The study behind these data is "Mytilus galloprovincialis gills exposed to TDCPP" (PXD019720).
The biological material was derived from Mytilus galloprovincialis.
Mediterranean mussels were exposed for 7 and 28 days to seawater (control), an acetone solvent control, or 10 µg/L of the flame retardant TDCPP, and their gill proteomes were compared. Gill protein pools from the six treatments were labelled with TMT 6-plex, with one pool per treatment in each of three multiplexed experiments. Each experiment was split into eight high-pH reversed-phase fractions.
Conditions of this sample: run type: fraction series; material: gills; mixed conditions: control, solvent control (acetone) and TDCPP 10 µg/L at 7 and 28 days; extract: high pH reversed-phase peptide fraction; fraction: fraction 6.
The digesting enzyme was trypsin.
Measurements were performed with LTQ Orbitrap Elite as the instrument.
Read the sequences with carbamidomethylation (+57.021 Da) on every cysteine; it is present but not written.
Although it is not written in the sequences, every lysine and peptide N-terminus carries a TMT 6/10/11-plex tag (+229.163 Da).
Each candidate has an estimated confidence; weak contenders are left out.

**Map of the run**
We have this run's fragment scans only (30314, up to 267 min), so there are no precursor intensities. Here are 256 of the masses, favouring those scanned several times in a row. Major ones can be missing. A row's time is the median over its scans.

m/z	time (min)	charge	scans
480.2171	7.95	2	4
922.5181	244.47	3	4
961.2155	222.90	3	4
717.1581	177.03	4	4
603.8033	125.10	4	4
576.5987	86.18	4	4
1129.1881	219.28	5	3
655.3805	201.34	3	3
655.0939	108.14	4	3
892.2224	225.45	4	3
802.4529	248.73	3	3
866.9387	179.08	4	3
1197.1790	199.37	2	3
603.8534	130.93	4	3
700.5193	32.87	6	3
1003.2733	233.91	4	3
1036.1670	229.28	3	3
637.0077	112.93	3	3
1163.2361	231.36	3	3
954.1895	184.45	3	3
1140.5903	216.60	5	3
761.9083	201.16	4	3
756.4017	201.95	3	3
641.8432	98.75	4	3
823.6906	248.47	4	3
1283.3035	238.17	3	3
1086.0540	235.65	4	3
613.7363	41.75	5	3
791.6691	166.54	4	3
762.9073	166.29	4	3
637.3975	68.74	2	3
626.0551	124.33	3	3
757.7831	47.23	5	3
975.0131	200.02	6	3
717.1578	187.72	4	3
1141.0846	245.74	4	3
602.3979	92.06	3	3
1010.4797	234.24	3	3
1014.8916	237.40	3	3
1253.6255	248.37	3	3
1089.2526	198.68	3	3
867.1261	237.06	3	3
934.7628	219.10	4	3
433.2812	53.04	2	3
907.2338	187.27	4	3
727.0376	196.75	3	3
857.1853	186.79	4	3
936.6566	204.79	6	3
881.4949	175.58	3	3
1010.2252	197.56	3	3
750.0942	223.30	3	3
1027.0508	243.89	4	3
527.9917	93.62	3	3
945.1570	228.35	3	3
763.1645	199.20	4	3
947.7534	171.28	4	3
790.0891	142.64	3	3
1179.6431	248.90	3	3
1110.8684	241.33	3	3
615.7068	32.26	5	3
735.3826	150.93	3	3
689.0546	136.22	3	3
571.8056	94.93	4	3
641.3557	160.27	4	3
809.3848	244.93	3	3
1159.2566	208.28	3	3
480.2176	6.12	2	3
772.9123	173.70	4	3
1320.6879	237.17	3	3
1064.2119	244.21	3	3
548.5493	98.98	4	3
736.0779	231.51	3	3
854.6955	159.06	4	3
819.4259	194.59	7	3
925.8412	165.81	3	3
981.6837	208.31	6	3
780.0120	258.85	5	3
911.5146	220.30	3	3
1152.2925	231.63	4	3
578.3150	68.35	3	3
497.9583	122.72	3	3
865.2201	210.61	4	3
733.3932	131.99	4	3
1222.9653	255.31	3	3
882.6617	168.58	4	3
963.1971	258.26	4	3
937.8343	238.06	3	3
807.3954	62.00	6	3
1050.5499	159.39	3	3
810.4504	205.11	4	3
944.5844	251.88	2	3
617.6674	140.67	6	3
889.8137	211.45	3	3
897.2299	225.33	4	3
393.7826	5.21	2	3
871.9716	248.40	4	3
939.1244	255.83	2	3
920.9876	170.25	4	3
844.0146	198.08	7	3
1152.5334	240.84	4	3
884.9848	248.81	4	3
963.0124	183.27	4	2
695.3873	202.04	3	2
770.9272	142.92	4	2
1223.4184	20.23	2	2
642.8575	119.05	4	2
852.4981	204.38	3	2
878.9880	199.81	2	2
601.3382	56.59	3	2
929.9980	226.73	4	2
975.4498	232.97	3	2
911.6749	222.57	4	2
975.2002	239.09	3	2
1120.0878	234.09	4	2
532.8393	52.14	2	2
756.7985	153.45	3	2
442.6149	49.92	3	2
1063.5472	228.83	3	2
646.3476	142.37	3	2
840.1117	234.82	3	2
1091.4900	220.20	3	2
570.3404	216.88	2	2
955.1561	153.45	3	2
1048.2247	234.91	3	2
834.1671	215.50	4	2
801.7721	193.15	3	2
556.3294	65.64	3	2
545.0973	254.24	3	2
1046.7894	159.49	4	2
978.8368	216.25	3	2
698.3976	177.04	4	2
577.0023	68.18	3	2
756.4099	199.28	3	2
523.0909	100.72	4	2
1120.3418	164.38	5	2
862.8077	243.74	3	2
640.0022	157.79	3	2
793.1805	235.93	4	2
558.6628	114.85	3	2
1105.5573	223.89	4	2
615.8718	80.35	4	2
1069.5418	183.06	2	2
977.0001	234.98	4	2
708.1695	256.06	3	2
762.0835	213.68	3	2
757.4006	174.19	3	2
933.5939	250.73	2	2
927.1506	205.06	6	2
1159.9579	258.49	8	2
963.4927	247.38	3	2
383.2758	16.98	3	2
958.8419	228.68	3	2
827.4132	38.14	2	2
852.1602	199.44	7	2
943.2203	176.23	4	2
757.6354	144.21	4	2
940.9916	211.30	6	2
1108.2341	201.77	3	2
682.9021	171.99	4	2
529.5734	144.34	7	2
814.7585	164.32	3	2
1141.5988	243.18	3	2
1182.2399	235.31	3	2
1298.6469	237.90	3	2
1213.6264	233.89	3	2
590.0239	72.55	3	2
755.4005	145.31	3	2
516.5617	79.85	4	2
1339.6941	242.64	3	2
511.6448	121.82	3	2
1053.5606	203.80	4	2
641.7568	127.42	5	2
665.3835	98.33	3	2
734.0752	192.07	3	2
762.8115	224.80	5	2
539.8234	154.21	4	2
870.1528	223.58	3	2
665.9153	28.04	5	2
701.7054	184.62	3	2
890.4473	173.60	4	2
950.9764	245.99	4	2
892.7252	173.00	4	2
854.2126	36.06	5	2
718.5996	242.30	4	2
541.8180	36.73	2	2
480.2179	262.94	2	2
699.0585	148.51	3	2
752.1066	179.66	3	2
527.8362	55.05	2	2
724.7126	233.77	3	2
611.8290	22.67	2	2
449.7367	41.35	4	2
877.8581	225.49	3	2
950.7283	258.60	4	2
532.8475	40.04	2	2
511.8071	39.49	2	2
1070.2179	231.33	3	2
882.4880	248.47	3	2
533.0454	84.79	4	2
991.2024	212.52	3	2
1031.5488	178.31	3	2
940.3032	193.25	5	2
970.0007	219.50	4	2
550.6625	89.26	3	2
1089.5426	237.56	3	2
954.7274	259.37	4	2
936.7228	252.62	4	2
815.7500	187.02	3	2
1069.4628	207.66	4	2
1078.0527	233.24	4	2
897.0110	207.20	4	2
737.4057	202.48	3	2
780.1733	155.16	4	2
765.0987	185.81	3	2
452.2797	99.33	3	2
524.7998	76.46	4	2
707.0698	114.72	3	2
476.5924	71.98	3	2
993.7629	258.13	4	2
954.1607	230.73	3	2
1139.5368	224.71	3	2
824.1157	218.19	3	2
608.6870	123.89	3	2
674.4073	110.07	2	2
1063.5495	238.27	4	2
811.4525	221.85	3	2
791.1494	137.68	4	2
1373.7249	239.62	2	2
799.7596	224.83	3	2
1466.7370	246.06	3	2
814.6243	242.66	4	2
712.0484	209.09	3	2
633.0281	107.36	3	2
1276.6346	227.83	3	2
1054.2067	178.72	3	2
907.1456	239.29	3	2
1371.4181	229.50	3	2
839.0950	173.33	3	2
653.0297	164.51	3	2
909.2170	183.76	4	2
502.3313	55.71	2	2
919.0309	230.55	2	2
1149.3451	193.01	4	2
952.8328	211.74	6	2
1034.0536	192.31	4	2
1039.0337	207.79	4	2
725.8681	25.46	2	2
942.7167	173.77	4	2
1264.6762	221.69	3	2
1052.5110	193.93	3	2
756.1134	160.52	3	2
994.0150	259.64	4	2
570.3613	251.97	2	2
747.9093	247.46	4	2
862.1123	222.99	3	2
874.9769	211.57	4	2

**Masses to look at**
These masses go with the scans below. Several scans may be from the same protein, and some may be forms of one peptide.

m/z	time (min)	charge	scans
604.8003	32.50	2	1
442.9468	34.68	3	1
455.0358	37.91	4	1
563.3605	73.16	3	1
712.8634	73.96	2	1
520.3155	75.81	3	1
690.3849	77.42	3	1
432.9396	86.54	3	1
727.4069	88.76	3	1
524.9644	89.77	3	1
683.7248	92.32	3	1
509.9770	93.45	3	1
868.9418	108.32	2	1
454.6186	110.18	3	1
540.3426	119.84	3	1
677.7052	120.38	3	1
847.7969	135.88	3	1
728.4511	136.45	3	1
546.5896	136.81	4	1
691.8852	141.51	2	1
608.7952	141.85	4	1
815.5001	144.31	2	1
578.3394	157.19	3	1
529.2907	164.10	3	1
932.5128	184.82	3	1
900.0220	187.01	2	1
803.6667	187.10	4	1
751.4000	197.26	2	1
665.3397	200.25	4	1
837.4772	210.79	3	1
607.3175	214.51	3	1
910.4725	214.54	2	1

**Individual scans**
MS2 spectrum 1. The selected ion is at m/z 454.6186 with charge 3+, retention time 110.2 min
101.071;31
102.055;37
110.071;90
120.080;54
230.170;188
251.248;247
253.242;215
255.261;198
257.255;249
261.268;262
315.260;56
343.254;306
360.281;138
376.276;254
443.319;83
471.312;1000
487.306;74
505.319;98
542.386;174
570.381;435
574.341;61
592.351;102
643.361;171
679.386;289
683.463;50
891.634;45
Ions assigned: [(471.31, "b2"), (570.38, "b3"), (343.25, "b1"), (679.39, "y4"), (376.28, "y1"), (230.17, "whole tag"), (542.39, "a3"), (592.35, "y3"), (505.32, "y2"), (443.32, "a2"), (487.31, "y2-H2O"), (574.34, "y3-H2O"), (315.26, "a1"), (683.46, "b4"), (102.06, "E immonium"), (101.07, "Q immonium")]
Possible peptides: {"LQVLSSEK": "secure"}
From: Spectrin alpha (MGAL_10B045158, A0A8B6D810)

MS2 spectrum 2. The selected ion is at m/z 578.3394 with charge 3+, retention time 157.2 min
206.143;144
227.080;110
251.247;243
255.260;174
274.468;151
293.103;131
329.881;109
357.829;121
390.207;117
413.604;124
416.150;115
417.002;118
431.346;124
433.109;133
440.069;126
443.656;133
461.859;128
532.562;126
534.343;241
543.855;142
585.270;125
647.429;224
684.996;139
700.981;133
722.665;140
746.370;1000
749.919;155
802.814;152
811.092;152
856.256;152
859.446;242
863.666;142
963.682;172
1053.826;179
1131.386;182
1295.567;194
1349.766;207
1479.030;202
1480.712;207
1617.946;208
Ions assigned: [(746.37, "b4"), (859.45, "b5"), (534.34, "y3"), (647.43, "y4")]
Possible peptides: {"ICQDLQVLASK": "probable"}
From: Propionyl-CoA carboxylase beta chain, mitochondrial (MGAL_10B075948, A0A8B6EPF5)

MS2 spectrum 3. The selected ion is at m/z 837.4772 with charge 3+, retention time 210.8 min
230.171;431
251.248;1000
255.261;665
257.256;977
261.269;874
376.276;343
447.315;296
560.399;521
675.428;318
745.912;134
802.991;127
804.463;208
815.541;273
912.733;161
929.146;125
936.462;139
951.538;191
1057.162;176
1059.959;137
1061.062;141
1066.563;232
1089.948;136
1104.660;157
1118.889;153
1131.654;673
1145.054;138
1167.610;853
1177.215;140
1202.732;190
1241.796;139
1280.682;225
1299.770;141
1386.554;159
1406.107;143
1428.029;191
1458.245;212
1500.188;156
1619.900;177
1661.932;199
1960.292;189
Ions assigned: [(1167.61, "y8"), (1131.65, "b6"), (560.40, "y3"), (230.17, "whole tag"), (376.28, "y1"), (675.43, "y4"), (447.32, "y2"), (815.54, "b3"), (1066.56, "y7"), (1280.68, "y9"), (804.46, "y5"), (951.54, "y6")]
Possible peptides: {"IKDMANVLTDFEDLAK": "secure"}
From: Eukaryotic translation initiation factor 3 subunit C (MGAL_10B020145, A0A8B6D4L3)

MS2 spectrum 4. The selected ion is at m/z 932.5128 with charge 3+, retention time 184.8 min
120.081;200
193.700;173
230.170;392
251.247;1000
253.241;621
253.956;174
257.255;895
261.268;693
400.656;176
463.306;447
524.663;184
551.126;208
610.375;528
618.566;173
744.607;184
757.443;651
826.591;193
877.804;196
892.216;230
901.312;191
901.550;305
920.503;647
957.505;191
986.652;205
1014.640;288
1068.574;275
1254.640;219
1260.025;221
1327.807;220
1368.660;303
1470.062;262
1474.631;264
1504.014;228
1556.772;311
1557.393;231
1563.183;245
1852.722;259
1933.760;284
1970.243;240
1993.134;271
Ions assigned: [(757.44, "y4"), (920.50, "y5"), (610.38, "y3"), (463.31, "y2"), (230.17, "whole tag"), (901.55, "b4"), (1368.66, "y9"), (1014.64, "b5"), (120.08, "F immonium")]
Possible peptides: {"KAENIQTALDGEFYFFSK": "probable"}
From: Peptidase S9 prolyl oligopeptidase catalytic domain-containing protein (MGAL_10B015436, A0A8B6CZV8)

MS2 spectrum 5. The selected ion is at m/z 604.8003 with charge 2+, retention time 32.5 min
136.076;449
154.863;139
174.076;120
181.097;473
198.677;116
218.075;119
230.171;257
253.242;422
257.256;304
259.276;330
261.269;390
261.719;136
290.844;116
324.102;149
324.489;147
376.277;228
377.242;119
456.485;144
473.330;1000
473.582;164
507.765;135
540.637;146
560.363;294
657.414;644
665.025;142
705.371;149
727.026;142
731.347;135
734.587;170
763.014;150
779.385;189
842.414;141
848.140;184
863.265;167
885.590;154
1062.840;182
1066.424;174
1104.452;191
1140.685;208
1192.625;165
Ions assigned: none
Possible peptides: unidentified

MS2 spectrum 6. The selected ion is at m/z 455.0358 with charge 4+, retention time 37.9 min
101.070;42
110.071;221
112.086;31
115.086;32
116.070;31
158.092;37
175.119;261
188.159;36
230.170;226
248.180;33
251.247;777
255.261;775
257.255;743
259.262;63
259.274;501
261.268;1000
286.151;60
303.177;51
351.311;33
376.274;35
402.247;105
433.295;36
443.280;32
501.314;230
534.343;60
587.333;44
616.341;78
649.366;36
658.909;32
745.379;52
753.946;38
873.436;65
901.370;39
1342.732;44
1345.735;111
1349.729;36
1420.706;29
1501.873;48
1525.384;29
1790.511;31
Ions assigned: [(175.12, "y1"), (501.31, "y4"), (230.17, "whole tag"), (402.25, "y3"), (616.34, "y5"), (873.44, "y7"), (286.15, "y2-NH3"), (745.38, "y6"), (303.18, "y2"), (101.07, "Q immonium"), (158.09, "y1-NH3"), (658.91, "b5++"), (112.09, "R-NH3 immonium")]
Possible peptides: {"KKQEDVVQR": "secure"}
From: Spectrin alpha (MGAL_10B045158, A0A8B6D810)

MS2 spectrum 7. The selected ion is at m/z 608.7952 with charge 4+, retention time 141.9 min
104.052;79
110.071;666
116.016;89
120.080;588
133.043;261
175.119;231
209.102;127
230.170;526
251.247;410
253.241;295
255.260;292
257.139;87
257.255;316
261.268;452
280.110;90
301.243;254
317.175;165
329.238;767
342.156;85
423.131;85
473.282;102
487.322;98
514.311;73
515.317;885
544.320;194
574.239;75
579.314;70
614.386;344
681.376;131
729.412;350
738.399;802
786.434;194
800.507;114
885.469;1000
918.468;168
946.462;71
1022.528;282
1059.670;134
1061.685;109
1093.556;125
Ions assigned: [(885.47, "y8"), (515.32, "b2"), (738.40, "y7"), (329.24, "b1"), (110.07, "H immonium"), (120.08, "F immonium"), (230.17, "whole tag"), (729.41, "b4"), (614.39, "b3"), (1022.53, "y9"), (133.04, "C(cam) immonium"), (301.24, "a1"), (175.12, "y1"), (544.32, "y5"), (786.43, "b5"), (918.47, "a6"), (681.38, "y6"), (209.10, "int(AH)"), (1093.56, "y10"), (473.28, "y4"), (487.32, "a2"), (423.13, "int(CFD)"), (342.16, "int(HFG)"), (104.05, "M immonium"), (946.46, "b6")]
Possible peptides: {"VWVDGCFDMAHFGHANAIR": "secure"}
From: ethanolamine-phosphate cytidylyltransferase (MGAL_10B040346, A0A8B6HPI9)

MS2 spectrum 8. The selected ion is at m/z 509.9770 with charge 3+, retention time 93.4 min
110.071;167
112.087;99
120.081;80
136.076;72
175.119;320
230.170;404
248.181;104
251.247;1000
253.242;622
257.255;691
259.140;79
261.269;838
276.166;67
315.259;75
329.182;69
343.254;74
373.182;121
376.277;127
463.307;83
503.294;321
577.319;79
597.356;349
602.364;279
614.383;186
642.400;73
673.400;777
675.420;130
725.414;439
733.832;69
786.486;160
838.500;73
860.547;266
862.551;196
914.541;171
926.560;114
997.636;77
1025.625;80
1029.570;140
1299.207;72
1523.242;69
Ions assigned: [(673.40, "y6"), (725.41, "b4-NH3"), (230.17, "whole tag"), (597.36, "b3-NH3"), (503.29, "y4"), (175.12, "y1"), (602.36, "y5"), (614.38, "b3"), (914.54, "y8"), (786.49, "y7"), (1029.57, "y9"), (373.18, "y3-NH3"), (926.56, "b6"), (112.09, "R-NH3 immonium"), (1025.63, "b7"), (259.14, "y2-NH3"), (997.64, "a7"), (315.26, "a1"), (343.25, "b1"), (838.50, "b5-NH3"), (329.18, "int(LNT)"), (276.17, "y2")]
Possible peptides: {"IRDQIAVLNTR": "secure"}
From: Spectrin alpha (MGAL_10B045158, A0A8B6D810)

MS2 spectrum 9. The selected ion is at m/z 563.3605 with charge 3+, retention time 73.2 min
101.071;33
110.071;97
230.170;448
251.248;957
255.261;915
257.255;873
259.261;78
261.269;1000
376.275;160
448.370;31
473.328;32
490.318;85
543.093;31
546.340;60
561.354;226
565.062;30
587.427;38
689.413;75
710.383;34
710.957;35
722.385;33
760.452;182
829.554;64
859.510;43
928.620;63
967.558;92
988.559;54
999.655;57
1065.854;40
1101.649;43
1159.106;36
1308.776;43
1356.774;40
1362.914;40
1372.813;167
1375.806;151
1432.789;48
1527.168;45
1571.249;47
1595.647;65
Ions assigned: [(230.17, "whole tag"), (561.35, "y3"), (760.45, "y5"), (376.28, "y1"), (490.32, "y2"), (689.41, "y4"), (829.55, "b3"), (928.62, "b4"), (999.66, "b5"), (988.56, "y7"), (1101.65, "y8"), (859.51, "y6"), (587.43, "b1"), (101.07, "Q immonium")]
Possible peptides: {"KLEVAQANK": "secure"}
From: Dynactin 1 (MGAL_10B052977, A0A8B6EGU4)

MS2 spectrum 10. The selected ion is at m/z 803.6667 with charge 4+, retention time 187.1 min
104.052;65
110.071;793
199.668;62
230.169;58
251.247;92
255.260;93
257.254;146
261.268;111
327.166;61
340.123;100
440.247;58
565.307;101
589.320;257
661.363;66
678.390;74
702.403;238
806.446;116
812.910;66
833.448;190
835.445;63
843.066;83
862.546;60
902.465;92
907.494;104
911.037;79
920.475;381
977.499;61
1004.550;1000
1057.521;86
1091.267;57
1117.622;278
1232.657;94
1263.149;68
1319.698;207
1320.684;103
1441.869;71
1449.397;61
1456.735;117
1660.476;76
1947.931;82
Ions assigned: [(1004.55, "y8"), (110.07, "H immonium"), (920.48, "b6"), (1117.62, "y9"), (589.32, "b3"), (702.40, "b4"), (1319.70, "y11"), (833.45, "b5"), (1456.74, "y12"), (806.45, "y6"), (907.49, "y7"), (565.31, "y4"), (340.12, "int(HSD)"), (1232.66, "y10"), (902.47, "b6-H2O"), (1057.52, "b7"), (678.39, "y5"), (661.36, "y5-NH3"), (104.05, "M immonium"), (327.17, "int(PTQ)"), (230.17, "whole tag"), (440.25, "int(IPTQ)")]
Possible peptides: {"DLMLMSHLQDTIQHSDIPTQILYNR": "secure"}
From: Eukaryotic translation initiation factor 3 subunit C (MGAL_10B020145, A0A8B6D4L3)

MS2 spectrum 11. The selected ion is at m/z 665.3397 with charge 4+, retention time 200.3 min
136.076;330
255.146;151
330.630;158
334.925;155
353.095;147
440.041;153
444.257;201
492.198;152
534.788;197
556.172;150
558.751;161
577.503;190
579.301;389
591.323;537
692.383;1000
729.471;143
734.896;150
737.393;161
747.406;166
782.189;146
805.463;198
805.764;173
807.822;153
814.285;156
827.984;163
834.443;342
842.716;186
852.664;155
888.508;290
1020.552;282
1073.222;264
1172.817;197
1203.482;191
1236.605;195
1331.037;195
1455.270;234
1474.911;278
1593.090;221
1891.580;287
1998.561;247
Ions assigned: [(692.38, "b4"), (591.32, "y5"), (579.30, "b3"), (834.44, "y8"), (136.08, "Y immonium"), (888.51, "b6-H2O"), (1020.55, "b7"), (444.26, "y4"), (805.46, "b5"), (747.41, "y7"), (255.15, "y2-NH3")]
Possible peptides: {"FDSILTNIGN[+0.9840]GYNANSGVFTAPR": "favoured", "FDSILTNIGNGYN[+0.9840]ANSGVFTAPR": "outside chance", "FDSILTNIGNGYNAN[+0.9840]SGVFTAPR": "outside chance"}
From: Putative C1q domain containing protein MgC1q8 (MgC1q8, F0V445)

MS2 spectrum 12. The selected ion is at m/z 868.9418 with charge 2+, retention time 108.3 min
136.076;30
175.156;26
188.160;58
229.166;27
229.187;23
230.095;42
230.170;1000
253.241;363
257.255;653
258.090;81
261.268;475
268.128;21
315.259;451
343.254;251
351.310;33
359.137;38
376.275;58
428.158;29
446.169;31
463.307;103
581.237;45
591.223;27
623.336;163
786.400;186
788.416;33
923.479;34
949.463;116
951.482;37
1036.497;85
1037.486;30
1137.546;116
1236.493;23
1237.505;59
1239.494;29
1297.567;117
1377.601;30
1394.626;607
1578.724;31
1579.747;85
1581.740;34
Ions assigned: [(230.17, "whole tag"), (1394.63, "y9"), (315.26, "a1"), (343.25, "b1"), (786.40, "y4"), (623.34, "y3"), (1297.57, "y8"), (949.46, "y5"), (1137.55, "y7"), (463.31, "y2"), (1036.50, "y6"), (258.09, "int(PC)"), (376.28, "y1"), (230.10, "int(PC-CO)"), (359.14, "int(PCT)"), (951.48, "b6"), (923.48, "a6"), (788.42, "b5"), (446.17, "int(PCTS)"), (1377.60, "y9-NH3"), (136.08, "Y immonium")]
Possible peptides: {"IPCTSYYCSK": "secure"}
From: Myticin C (mync_MYTGA, A7DWX0)

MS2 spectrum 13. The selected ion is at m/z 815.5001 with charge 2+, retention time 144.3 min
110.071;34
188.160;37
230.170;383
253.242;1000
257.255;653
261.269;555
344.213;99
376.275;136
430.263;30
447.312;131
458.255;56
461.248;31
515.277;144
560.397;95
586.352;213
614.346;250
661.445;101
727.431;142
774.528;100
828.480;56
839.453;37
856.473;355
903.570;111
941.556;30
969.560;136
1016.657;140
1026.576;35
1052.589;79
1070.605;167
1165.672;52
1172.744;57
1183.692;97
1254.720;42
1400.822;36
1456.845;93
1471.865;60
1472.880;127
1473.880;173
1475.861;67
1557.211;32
Ions assigned: [(230.17, "whole tag"), (856.47, "b6"), (614.35, "b4"), (586.35, "a4"), (1070.61, "b8"), (515.28, "b3"), (727.43, "b5"), (1016.66, "y7"), (376.28, "y1"), (969.56, "b7"), (447.31, "y2"), (903.57, "y6"), (661.45, "y4"), (774.53, "y5"), (344.21, "b1"), (1183.69, "b9"), (560.40, "y3"), (1052.59, "b8-H2O"), (1172.74, "y9"), (458.26, "b2"), (828.48, "a6"), (1165.67, "b9-H2O"), (1254.72, "b10"), (839.45, "b6-NH3"), (430.26, "a2"), (941.56, "a7")]
Possible peptides: {"NNGVLELTLAK": "secure"}
From: Putative C1q domain containing protein MgC1q8 (MgC1q8, F0V445)

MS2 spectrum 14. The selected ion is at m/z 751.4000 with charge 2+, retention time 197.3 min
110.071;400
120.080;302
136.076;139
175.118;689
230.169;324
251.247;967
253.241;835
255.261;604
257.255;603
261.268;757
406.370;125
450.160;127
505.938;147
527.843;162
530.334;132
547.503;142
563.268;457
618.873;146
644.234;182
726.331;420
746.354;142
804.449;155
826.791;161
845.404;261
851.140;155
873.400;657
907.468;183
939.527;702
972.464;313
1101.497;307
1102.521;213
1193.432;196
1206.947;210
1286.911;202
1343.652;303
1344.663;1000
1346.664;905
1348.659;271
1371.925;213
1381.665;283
Ions assigned: [(939.53, "y7"), (175.12, "y1"), (873.40, "b5"), (563.27, "b3"), (726.33, "b4"), (230.17, "whole tag"), (972.46, "b6"), (120.08, "F immonium"), (845.40, "a5"), (136.08, "Y immonium"), (530.33, "y4")]
Possible peptides: {"SMDYFVELLR": "secure"}
From: Dynactin 1 (MGAL_10B052977, A0A8B6EGU4)

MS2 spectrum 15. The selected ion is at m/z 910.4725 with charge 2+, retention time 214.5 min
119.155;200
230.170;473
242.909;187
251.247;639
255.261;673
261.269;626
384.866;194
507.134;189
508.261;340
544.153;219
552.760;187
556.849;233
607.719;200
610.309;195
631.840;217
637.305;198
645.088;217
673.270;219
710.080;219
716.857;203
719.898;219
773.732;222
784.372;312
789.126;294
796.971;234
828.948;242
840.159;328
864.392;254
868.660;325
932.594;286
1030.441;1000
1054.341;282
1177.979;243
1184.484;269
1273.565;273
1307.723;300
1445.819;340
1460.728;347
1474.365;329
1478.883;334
Ions assigned: [(1030.44, "b6"), (230.17, "whole tag"), (508.26, "b2"), (784.37, "b4"), (637.31, "b3")]
Possible peptides: {"YDEFMDLMGLK": "uncertain"}
From: Cytosolic fatty-acid binding proteins domain-containing protein (MGAL_10B073314, A0A8B6HHV6), if the peptide is right

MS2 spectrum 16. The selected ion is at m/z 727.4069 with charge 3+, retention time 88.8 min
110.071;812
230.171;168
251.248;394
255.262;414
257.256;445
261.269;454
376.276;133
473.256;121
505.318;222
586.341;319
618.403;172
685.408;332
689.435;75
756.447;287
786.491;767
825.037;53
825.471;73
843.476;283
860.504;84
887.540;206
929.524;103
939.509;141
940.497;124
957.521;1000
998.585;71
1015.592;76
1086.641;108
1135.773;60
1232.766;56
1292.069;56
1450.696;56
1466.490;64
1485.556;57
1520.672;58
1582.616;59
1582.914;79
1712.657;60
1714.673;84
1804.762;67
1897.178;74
Ions assigned: [(957.52, "b7"), (110.07, "H immonium"), (786.49, "y5"), (685.41, "b4"), (586.34, "b3"), (756.45, "b5"), (843.48, "b6"), (505.32, "y2"), (887.54, "y6"), (618.40, "y3"), (230.17, "whole tag"), (939.51, "b7-H2O"), (376.28, "y1"), (940.50, "b7-NH3"), (473.26, "b2"), (1086.64, "y8"), (929.52, "a7"), (1015.59, "y7"), (689.44, "y4"), (825.47, "b6-H2O")]
Possible peptides: {"DQLVASNHAQTPAIEK": "secure"}
From: Spectrin alpha (MGAL_10B045158, A0A8B6D810)

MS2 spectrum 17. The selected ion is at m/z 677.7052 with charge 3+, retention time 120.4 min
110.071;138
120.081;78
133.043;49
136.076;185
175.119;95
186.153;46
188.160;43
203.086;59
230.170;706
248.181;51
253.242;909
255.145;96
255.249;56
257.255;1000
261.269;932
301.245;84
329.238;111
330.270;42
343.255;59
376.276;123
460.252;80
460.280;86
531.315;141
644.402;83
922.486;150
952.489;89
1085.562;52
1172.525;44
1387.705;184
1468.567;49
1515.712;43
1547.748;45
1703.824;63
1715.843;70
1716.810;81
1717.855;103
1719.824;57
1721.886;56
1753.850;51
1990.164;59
Ions assigned: [(230.17, "whole tag"), (136.08, "Y immonium"), (1387.71, "y9"), (922.49, "b6"), (531.32, "b3"), (329.24, "b1"), (255.15, "y2-NH3"), (175.12, "y1"), (460.28, "b2"), (301.25, "a1"), (644.40, "b4"), (460.25, "y4"), (1085.56, "b7")]
Possible peptides: {"VMAIYDYKETSPR": "secure"}
From: Spectrin alpha (MGAL_10B045158, A0A8B6D810)

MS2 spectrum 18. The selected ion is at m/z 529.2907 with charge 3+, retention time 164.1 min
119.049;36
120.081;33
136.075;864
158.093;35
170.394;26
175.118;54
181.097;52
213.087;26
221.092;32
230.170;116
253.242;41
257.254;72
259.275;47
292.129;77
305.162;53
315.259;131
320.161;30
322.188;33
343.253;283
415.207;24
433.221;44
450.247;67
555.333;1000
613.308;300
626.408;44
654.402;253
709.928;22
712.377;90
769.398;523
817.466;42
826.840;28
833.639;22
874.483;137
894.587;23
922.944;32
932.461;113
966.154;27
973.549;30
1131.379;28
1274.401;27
Ions assigned: [(555.33, "b3"), (136.08, "Y immonium"), (769.40, "y6"), (613.31, "y4"), (343.25, "b1"), (654.40, "b4"), (874.48, "b6"), (315.26, "a1"), (230.17, "whole tag"), (932.46, "y7"), (712.38, "y5"), (292.13, "int(YQ)"), (450.25, "y3"), (175.12, "y1"), (305.16, "y2-NH3"), (626.41, "a4"), (433.22, "y3-NH3"), (817.47, "b5"), (158.09, "y1-NH3"), (120.08, "F immonium"), (322.19, "y2"), (221.09, "int(YG)"), (973.55, "b7"), (320.16, "int(VYG)"), (213.09, "int(PD)"), (415.21, "y10+++")]
Possible peptides: {"LPDVYGVYQFR": "secure"}
From: Dolichyl-diphosphooligosaccharide--protein glycosyltransferase 48 kDa subunit (MGAL_10B064846, A0A8B6EYM9)

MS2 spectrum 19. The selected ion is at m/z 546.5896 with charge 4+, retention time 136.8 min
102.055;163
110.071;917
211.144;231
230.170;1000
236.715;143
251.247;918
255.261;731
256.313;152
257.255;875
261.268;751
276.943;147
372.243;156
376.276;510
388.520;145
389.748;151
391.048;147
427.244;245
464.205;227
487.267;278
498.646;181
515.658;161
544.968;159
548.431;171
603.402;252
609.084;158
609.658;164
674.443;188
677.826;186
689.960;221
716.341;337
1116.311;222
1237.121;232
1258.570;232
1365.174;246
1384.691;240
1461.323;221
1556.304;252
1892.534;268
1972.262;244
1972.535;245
Ions assigned: [(230.17, "whole tag"), (376.28, "y1"), (716.34, "b5"), (487.27, "b3"), (603.40, "y3"), (674.44, "y4"), (372.24, "b2")]
Possible peptides: {"AADNDIKIPIANLK": "probable"}
From: Peptidase S9 prolyl oligopeptidase catalytic domain-containing protein (MGAL_10B015436, A0A8B6CZV8)

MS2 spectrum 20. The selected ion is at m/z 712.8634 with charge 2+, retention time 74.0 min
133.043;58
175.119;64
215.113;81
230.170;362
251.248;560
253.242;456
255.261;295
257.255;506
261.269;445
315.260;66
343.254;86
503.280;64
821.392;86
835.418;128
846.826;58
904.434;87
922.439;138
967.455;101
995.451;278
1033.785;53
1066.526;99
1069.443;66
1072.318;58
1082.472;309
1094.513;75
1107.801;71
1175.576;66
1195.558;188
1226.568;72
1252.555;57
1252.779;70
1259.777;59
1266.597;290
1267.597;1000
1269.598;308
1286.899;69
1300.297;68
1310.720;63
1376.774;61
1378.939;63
Ions assigned: [(230.17, "whole tag"), (1082.47, "y10"), (995.45, "b7"), (922.44, "y9"), (835.42, "b6"), (967.46, "a7"), (1066.53, "a8"), (904.43, "y9-H2O"), (821.39, "y8"), (343.25, "b1"), (215.11, "y2-NH3"), (1094.51, "b8"), (315.26, "a1"), (1175.58, "b9-H2O"), (503.28, "b2"), (175.12, "y1"), (133.04, "C(cam) immonium")]
Possible peptides: {"ICTGSSCVVGR": "secure"}
From: Transglutaminase 1 (MGAL_10B077391, A0A8B6DTN3)

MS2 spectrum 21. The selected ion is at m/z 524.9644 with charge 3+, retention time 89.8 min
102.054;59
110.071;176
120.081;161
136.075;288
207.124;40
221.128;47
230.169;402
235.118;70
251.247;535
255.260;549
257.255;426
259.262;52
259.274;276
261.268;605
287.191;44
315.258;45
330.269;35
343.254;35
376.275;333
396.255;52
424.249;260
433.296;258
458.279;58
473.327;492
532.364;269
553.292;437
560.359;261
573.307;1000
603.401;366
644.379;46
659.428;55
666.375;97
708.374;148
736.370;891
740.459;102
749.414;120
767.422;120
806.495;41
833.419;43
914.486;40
Ions assigned: [(573.31, "b3"), (736.37, "b4"), (230.17, "whole tag"), (603.40, "y4"), (376.28, "y1"), (136.08, "Y immonium"), (532.36, "y3"), (433.30, "y2"), (110.07, "H immonium"), (708.37, "a4"), (740.46, "y5"), (235.12, "int(PH)"), (458.28, "b2"), (315.26, "a1"), (833.42, "b5"), (207.12, "int(PH-CO)"), (343.25, "b1")]
Possible peptides: {"IDDYPHAVGK": "secure"}
From: Dolichyl-diphosphooligosaccharide--protein glycosyltransferase 48 kDa subunit (MGAL_10B064846, A0A8B6EYM9)
Probably mixed in: GHEITFVSPK (3+, m/z 524.98): b2 424.25, y2 473.33, b3 553.29, y3 560.36, y4 659.43, b4 666.38, b5 767.42, y5 806.50, b6 914.49

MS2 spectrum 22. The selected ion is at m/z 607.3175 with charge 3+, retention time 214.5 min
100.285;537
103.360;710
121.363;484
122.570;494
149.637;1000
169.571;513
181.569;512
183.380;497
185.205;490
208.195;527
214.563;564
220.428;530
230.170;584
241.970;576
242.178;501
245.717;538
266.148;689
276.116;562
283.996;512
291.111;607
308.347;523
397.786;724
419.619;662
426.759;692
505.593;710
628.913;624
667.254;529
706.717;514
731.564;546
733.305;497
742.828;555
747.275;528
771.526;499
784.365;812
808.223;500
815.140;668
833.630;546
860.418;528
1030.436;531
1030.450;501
Ions assigned: [(784.37, "b4"), (230.17, "whole tag"), (1030.44, "b6")]
Possible peptides: {"YDEFMDLMGLK": "outside chance"}
From: Cytosolic fatty-acid binding proteins domain-containing protein (MGAL_10B073314, A0A8B6HHV6), if the peptide is right

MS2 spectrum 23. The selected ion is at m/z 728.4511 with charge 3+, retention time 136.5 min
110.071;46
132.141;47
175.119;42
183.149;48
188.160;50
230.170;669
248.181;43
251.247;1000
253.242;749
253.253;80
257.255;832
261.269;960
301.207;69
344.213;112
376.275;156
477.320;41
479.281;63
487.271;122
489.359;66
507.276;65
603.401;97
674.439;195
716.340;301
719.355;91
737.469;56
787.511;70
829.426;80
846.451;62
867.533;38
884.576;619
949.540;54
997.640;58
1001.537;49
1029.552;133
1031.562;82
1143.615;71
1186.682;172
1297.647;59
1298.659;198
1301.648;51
The same neutral mass as scan 19, in a different charge state and at about the same time. Shared peaks include that scan's b3, b5, y1, y3 and y4.
Ions assigned: [(230.17, "whole tag"), (884.58, "y6"), (716.34, "b5"), (674.44, "y4"), (1186.68, "b7"), (376.28, "y1"), (487.27, "b3"), (603.40, "y3"), (829.43, "b6"), (301.21, "b1"), (489.36, "y2")]
Possible peptides: {"AADNDIKIPIANLK": "secure"}
From: Peptidase S9 prolyl oligopeptidase catalytic domain-containing protein (MGAL_10B015436, A0A8B6CZV8)

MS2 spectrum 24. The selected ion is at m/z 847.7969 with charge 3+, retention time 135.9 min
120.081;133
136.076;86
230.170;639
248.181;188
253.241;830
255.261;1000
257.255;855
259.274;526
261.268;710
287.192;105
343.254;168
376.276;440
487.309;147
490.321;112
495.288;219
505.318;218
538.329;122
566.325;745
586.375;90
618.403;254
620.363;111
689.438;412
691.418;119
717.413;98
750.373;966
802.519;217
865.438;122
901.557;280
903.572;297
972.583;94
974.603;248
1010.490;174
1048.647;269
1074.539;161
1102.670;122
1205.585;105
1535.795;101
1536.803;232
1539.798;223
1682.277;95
Ions assigned: [(750.37, "b6"), (566.33, "b4"), (230.17, "whole tag"), (376.28, "y1"), (689.44, "y4"), (903.57, "y6"), (618.40, "y3"), (974.60, "y7"), (495.29, "b3"), (505.32, "y2"), (802.52, "y5"), (1010.49, "b8"), (487.31, "y2-H2O"), (538.33, "a4"), (1102.67, "y8"), (287.19, "b1"), (136.08, "Y immonium")]
Possible peptides: {"GHAAS[-18.0106]DPYTAGSLQATLALEK": "uncertain", "GHAASDPYTAGS[-18.0106]LQATLALEK": "outside chance", "GHAASDPYT[-18.0106]AGSLQATLALEK": "outside chance", "GHAASD[-18.0106]PYTAGSLQATLALEK": "outside chance"}
From: Putative C1q domain containing protein MgC1q8 (MgC1q8, F0V445)

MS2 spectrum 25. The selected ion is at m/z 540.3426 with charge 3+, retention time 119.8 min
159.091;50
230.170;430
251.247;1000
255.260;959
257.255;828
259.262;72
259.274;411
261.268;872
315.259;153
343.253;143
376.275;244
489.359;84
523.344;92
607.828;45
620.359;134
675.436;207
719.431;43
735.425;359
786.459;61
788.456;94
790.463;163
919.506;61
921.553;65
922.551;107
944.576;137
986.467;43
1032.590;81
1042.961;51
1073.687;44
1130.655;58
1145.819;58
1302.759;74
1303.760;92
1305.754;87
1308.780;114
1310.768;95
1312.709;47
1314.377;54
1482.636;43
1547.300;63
Ions assigned: [(230.17, "whole tag"), (376.28, "y1"), (675.44, "y3"), (790.46, "y4"), (944.58, "b4"), (489.36, "y2"), (1032.59, "y6"), (919.51, "y5"), (1130.66, "b5"), (159.09, "W immonium")]
Possible peptides: {"KIEDWIK": "probable"}
From: Heme-binding protein 2 (MGAL_10B078642, A0A8B6H3W8)

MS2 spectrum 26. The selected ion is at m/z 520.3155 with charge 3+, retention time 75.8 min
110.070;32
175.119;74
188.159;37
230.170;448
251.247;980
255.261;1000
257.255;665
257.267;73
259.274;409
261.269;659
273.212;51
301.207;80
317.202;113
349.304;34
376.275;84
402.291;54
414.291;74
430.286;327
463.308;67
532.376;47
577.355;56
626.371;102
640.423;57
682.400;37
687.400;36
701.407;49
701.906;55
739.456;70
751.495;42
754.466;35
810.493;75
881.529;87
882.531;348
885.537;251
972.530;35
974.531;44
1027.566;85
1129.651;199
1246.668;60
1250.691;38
Ions assigned: [(230.17, "whole tag"), (430.29, "b2"), (1129.65, "y8"), (317.20, "b1"), (1027.57, "b8"), (175.12, "y1"), (640.42, "b4"), (402.29, "a2"), (532.38, "y2"), (687.40, "y4-NH3"), (754.47, "b5")]
Possible peptides: {"SLPLNTGDKR": "probable"}
From: Myticalin C3 (A0A286RMV4)

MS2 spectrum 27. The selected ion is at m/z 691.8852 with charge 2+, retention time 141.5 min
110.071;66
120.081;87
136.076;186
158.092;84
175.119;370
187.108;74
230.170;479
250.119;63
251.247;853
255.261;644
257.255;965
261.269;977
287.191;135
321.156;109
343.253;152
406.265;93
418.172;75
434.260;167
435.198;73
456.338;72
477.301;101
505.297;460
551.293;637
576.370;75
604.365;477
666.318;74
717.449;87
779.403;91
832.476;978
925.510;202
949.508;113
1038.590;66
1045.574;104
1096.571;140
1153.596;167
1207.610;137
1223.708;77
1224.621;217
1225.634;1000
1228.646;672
Ions assigned: [(832.48, "b6"), (551.29, "y4"), (230.17, "whole tag"), (604.37, "b4"), (505.30, "b3"), (175.12, "y1"), (136.08, "Y immonium"), (434.26, "b2"), (1096.57, "y9"), (287.19, "b1"), (949.51, "y8"), (321.16, "y2-NH3"), (477.30, "a3"), (406.27, "a2"), (779.40, "y6"), (717.45, "b5"), (120.08, "F immonium"), (158.09, "y1-NH3"), (576.37, "a4"), (666.32, "y5"), (435.20, "y3-NH3")]
Possible peptides: {"GFAVLDVNYR": "secure"}
From: Peptidase S9 prolyl oligopeptidase catalytic domain-containing protein (MGAL_10B015436, A0A8B6CZV8)

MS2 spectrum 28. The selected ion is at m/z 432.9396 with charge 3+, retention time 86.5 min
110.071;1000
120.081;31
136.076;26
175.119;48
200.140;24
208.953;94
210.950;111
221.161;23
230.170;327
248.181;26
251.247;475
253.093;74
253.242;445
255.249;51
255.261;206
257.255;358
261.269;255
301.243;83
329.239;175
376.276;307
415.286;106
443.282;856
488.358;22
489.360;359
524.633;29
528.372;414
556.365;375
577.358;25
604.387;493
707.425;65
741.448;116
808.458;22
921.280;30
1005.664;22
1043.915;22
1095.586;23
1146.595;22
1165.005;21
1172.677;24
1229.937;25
Ions assigned: [(110.07, "H immonium"), (443.28, "b2"), (604.39, "y3"), (528.37, "a3"), (556.37, "b3"), (230.17, "whole tag"), (376.28, "y1"), (329.24, "b1"), (741.45, "y4"), (415.29, "a2"), (301.24, "a1")]
Possible peptides: {"VNLHLDK": "outside chance", "VNLHDLK": "outside chance"}
From: B box-type domain-containing protein (MGAL_10B072864, A0A8B6F5K5), if the peptide is right

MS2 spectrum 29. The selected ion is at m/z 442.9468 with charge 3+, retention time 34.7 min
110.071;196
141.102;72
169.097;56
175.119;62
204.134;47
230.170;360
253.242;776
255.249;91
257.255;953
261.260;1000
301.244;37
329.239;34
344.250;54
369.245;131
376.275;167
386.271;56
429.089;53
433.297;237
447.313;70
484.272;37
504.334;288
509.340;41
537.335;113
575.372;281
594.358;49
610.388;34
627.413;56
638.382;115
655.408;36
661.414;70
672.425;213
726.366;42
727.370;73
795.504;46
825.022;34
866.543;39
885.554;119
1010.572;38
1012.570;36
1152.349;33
Ions assigned: [(230.17, "whole tag"), (504.33, "y3"), (575.37, "y4"), (433.30, "y2"), (672.43, "y5"), (376.28, "y1"), (638.38, "b4-NH3"), (537.34, "b3-NH3"), (386.27, "b1"), (627.41, "a4"), (655.41, "b4")]
Possible peptides: {"RPATPAAGK": "secure"}
From: Delta(14)-sterol reductase (MGAL_10B007128, A0A8B6EUR7)

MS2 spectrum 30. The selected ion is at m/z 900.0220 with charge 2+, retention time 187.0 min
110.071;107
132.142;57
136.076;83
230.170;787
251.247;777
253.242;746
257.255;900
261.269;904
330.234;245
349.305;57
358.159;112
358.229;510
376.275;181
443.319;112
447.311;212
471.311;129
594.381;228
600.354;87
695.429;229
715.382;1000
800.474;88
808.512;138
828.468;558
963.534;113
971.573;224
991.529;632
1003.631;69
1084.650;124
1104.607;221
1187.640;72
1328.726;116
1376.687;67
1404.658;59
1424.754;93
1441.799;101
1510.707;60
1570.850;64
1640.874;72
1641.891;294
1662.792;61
Ions assigned: [(715.38, "b4"), (230.17, "whole tag"), (991.53, "b6"), (828.47, "b5"), (358.23, "b1"), (330.23, "a1"), (695.43, "y4"), (594.38, "y3"), (971.57, "y6"), (1104.61, "b7"), (447.31, "y2"), (376.28, "y1"), (808.51, "y5"), (471.31, "b2"), (1084.65, "y7"), (1328.73, "y9"), (963.53, "a6"), (443.32, "a2"), (358.16, "int(IED)"), (1441.80, "y10"), (800.47, "a5"), (600.35, "b3"), (136.08, "Y immonium"), (1187.64, "b8-H2O")]
Possible peptides: {"QIEDLYLTFAK": "secure"}
From: Spectrin alpha (MGAL_10B045158, A0A8B6D810)

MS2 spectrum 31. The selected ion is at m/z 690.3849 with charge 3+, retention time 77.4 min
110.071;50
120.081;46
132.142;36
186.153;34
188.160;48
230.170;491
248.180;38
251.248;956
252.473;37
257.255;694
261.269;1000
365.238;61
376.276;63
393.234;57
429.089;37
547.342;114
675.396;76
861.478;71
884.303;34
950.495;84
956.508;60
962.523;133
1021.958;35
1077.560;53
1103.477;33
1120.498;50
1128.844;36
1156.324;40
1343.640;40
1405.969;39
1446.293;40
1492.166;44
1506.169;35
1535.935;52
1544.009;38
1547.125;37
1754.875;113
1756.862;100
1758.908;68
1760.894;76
Ions assigned: [(230.17, "whole tag"), (962.52, "y6"), (547.34, "y3"), (675.40, "y4"), (861.48, "y5"), (376.28, "y1"), (365.24, "a1"), (393.23, "b1"), (1077.56, "y7")]
Possible peptides: {"YQNKDTWQGNK": "probable"}
From: Eukaryotic translation initiation factor 3 subunit C (MGAL_10B020145, A0A8B6D4L3)

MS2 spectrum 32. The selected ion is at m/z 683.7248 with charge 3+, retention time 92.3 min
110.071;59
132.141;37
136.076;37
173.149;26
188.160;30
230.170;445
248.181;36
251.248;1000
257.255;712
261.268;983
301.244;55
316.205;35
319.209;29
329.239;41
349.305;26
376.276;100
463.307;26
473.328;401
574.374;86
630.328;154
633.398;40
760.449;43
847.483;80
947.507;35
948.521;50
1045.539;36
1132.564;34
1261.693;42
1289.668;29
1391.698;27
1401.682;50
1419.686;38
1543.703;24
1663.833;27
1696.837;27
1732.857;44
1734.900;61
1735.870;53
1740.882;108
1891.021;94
Ions assigned: [(230.17, "whole tag"), (473.33, "y2"), (630.33, "b4"), (376.28, "y1"), (574.37, "y3"), (847.48, "y5"), (301.24, "a1"), (948.52, "y6"), (760.45, "y4"), (329.24, "b1"), (1045.54, "y7-NH3")]
Possible peptides: {"VGEDKNTSWTPK": "secure"}
From: Peptidase S9 prolyl oligopeptidase catalytic domain-containing protein (MGAL_10B015436, A0A8B6CZV8)

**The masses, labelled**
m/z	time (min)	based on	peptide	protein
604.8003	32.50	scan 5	not assigned	-
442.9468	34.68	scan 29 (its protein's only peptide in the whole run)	RPATPAAGK	Delta(14)-sterol reductase (A0A8B6EUR7) (rests on one peptide)
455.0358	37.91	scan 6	KKQEDVVQR	Spectrin alpha (A0A8B6D810)
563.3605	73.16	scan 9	KLEVAQANK	Dynactin 1 (A0A8B6EGU4)
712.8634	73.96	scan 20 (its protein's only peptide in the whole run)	ICTGSSCVVGR	Transglutaminase 1 (A0A8B6DTN3) (rests on one peptide)
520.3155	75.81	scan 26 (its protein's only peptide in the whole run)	SLPLNTGDKR	Myticalin C3 (A0A286RMV4) (rests on one peptide)
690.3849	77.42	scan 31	YQNKDTWQGNK	Eukaryotic translation initiation factor 3 subunit C (A0A8B6D4L3)
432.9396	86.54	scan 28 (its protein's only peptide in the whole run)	VNLHLDK (only a guess)	B box-type domain-containing protein (A0A8B6F5K5), if the peptide is right (rests on one peptide)
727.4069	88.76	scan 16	DQLVASNHAQTPAIEK	Spectrin alpha (A0A8B6D810)
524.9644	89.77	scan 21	IDDYPHAVGK	Dolichyl-diphosphooligosaccharide--protein glycosyltransferase 48 kDa subunit (A0A8B6EYM9)
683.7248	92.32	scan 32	VGEDKNTSWTPK	Peptidase S9 prolyl oligopeptidase catalytic domain-containing protein (A0A8B6CZV8)
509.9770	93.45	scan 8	IRDQIAVLNTR	Spectrin alpha (A0A8B6D810)
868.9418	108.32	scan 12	IPCTSYYCSK	Myticin C (A7DWX0)
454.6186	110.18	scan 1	LQVLSSEK	Spectrin alpha (A0A8B6D810)
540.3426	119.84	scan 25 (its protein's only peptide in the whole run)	KIEDWIK	Heme-binding protein 2 (A0A8B6H3W8) (rests on one peptide)
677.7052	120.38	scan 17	VMAIYDYKETSPR	Spectrin alpha (A0A8B6D810)
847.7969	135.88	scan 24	GHAAS[-18.0106]DPYTAGSLQATLALEK (site uncertain)	MgC1q8
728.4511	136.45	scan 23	AADNDIKIPIANLK	Peptidase S9 prolyl oligopeptidase catalytic domain-containing protein (A0A8B6CZV8)
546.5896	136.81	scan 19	AADNDIKIPIANLK	Peptidase S9 prolyl oligopeptidase catalytic domain-containing protein (A0A8B6CZV8)
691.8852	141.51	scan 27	GFAVLDVNYR	Peptidase S9 prolyl oligopeptidase catalytic domain-containing protein (A0A8B6CZV8)
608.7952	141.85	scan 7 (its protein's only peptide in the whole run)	VWVDGCFDMAHFGHANAIR	ethanolamine-phosphate cytidylyltransferase (A0A8B6HPI9) (rests on one peptide)
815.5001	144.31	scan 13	NNGVLELTLAK	MgC1q8
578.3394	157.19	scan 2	ICQDLQVLASK	Propionyl-CoA carboxylase beta chain, mitochondrial (A0A8B6EPF5)
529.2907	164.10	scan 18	LPDVYGVYQFR	Dolichyl-diphosphooligosaccharide--protein glycosyltransferase 48 kDa subunit (A0A8B6EYM9)
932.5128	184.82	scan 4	KAENIQTALDGEFYFFSK	Peptidase S9 prolyl oligopeptidase catalytic domain-containing protein (A0A8B6CZV8)
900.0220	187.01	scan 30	QIEDLYLTFAK	Spectrin alpha (A0A8B6D810)
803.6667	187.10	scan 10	DLMLMSHLQDTIQHSDIPTQILYNR	Eukaryotic translation initiation factor 3 subunit C (A0A8B6D4L3)
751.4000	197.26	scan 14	SMDYFVELLR	Dynactin 1 (A0A8B6EGU4)
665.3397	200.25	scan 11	FDSILTNIGN[+0.9840]GYNANSGVFTAPR (uncertain)	MgC1q8
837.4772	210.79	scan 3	IKDMANVLTDFEDLAK	Eukaryotic translation initiation factor 3 subunit C (A0A8B6D4L3)
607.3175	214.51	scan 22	YDEFMDLMGLK (only a guess)	Cytosolic fatty-acid binding proteins domain-containing protein (A0A8B6HHV6), if the peptide is right
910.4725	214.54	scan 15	YDEFMDLMGLK (only a guess)	Cytosolic fatty-acid binding proteins domain-containing protein (A0A8B6HHV6), if the peptide is right

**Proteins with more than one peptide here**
- Scans 1, 6, 8, 16, 17 and 30: 6 peptides of Spectrin alpha (MGAL_10B045158, A0A8B6D810). These scans cover residues 445-452, 766-774, 987-999, 1163-1173, 1998-2013 and 2045-2055 of its 2423 residues.
- Scans 3, 10 and 31: 3 peptides of Eukaryotic translation initiation factor 3 subunit C (MGAL_10B020145, A0A8B6D4L3). These scans cover residues 71-86, 544-568 and 874-884 of its 907 residues.
- Scans 4, 19, 23, 27 and 32: 4 peptides of Peptidase S9 prolyl oligopeptidase catalytic domain-containing protein (MGAL_10B015436, A0A8B6CZV8). These scans cover residues 93-104, 475-484, 651-668 and 674-687 of its 687 residues.
- Scans 9 and 14: 2 peptides of Dynactin 1 (MGAL_10B052977, A0A8B6EGU4). These scans cover residues 1224-1232 and 1346-1355 of its 1928 residues.
- Scans 11, 13 and 24: 3 peptides of Putative C1q domain containing protein MgC1q8 (MgC1q8, F0V445). These scans cover residues 95-117, 133-143 and 151-171 of its 199 residues.
- Scans 18 and 21: 2 peptides of Dolichyl-diphosphooligosaccharide--protein glycosyltransferase 48 kDa subunit (MGAL_10B064846, A0A8B6EYM9). These scans cover residues 210-219 and 360-370 of its 447 residues.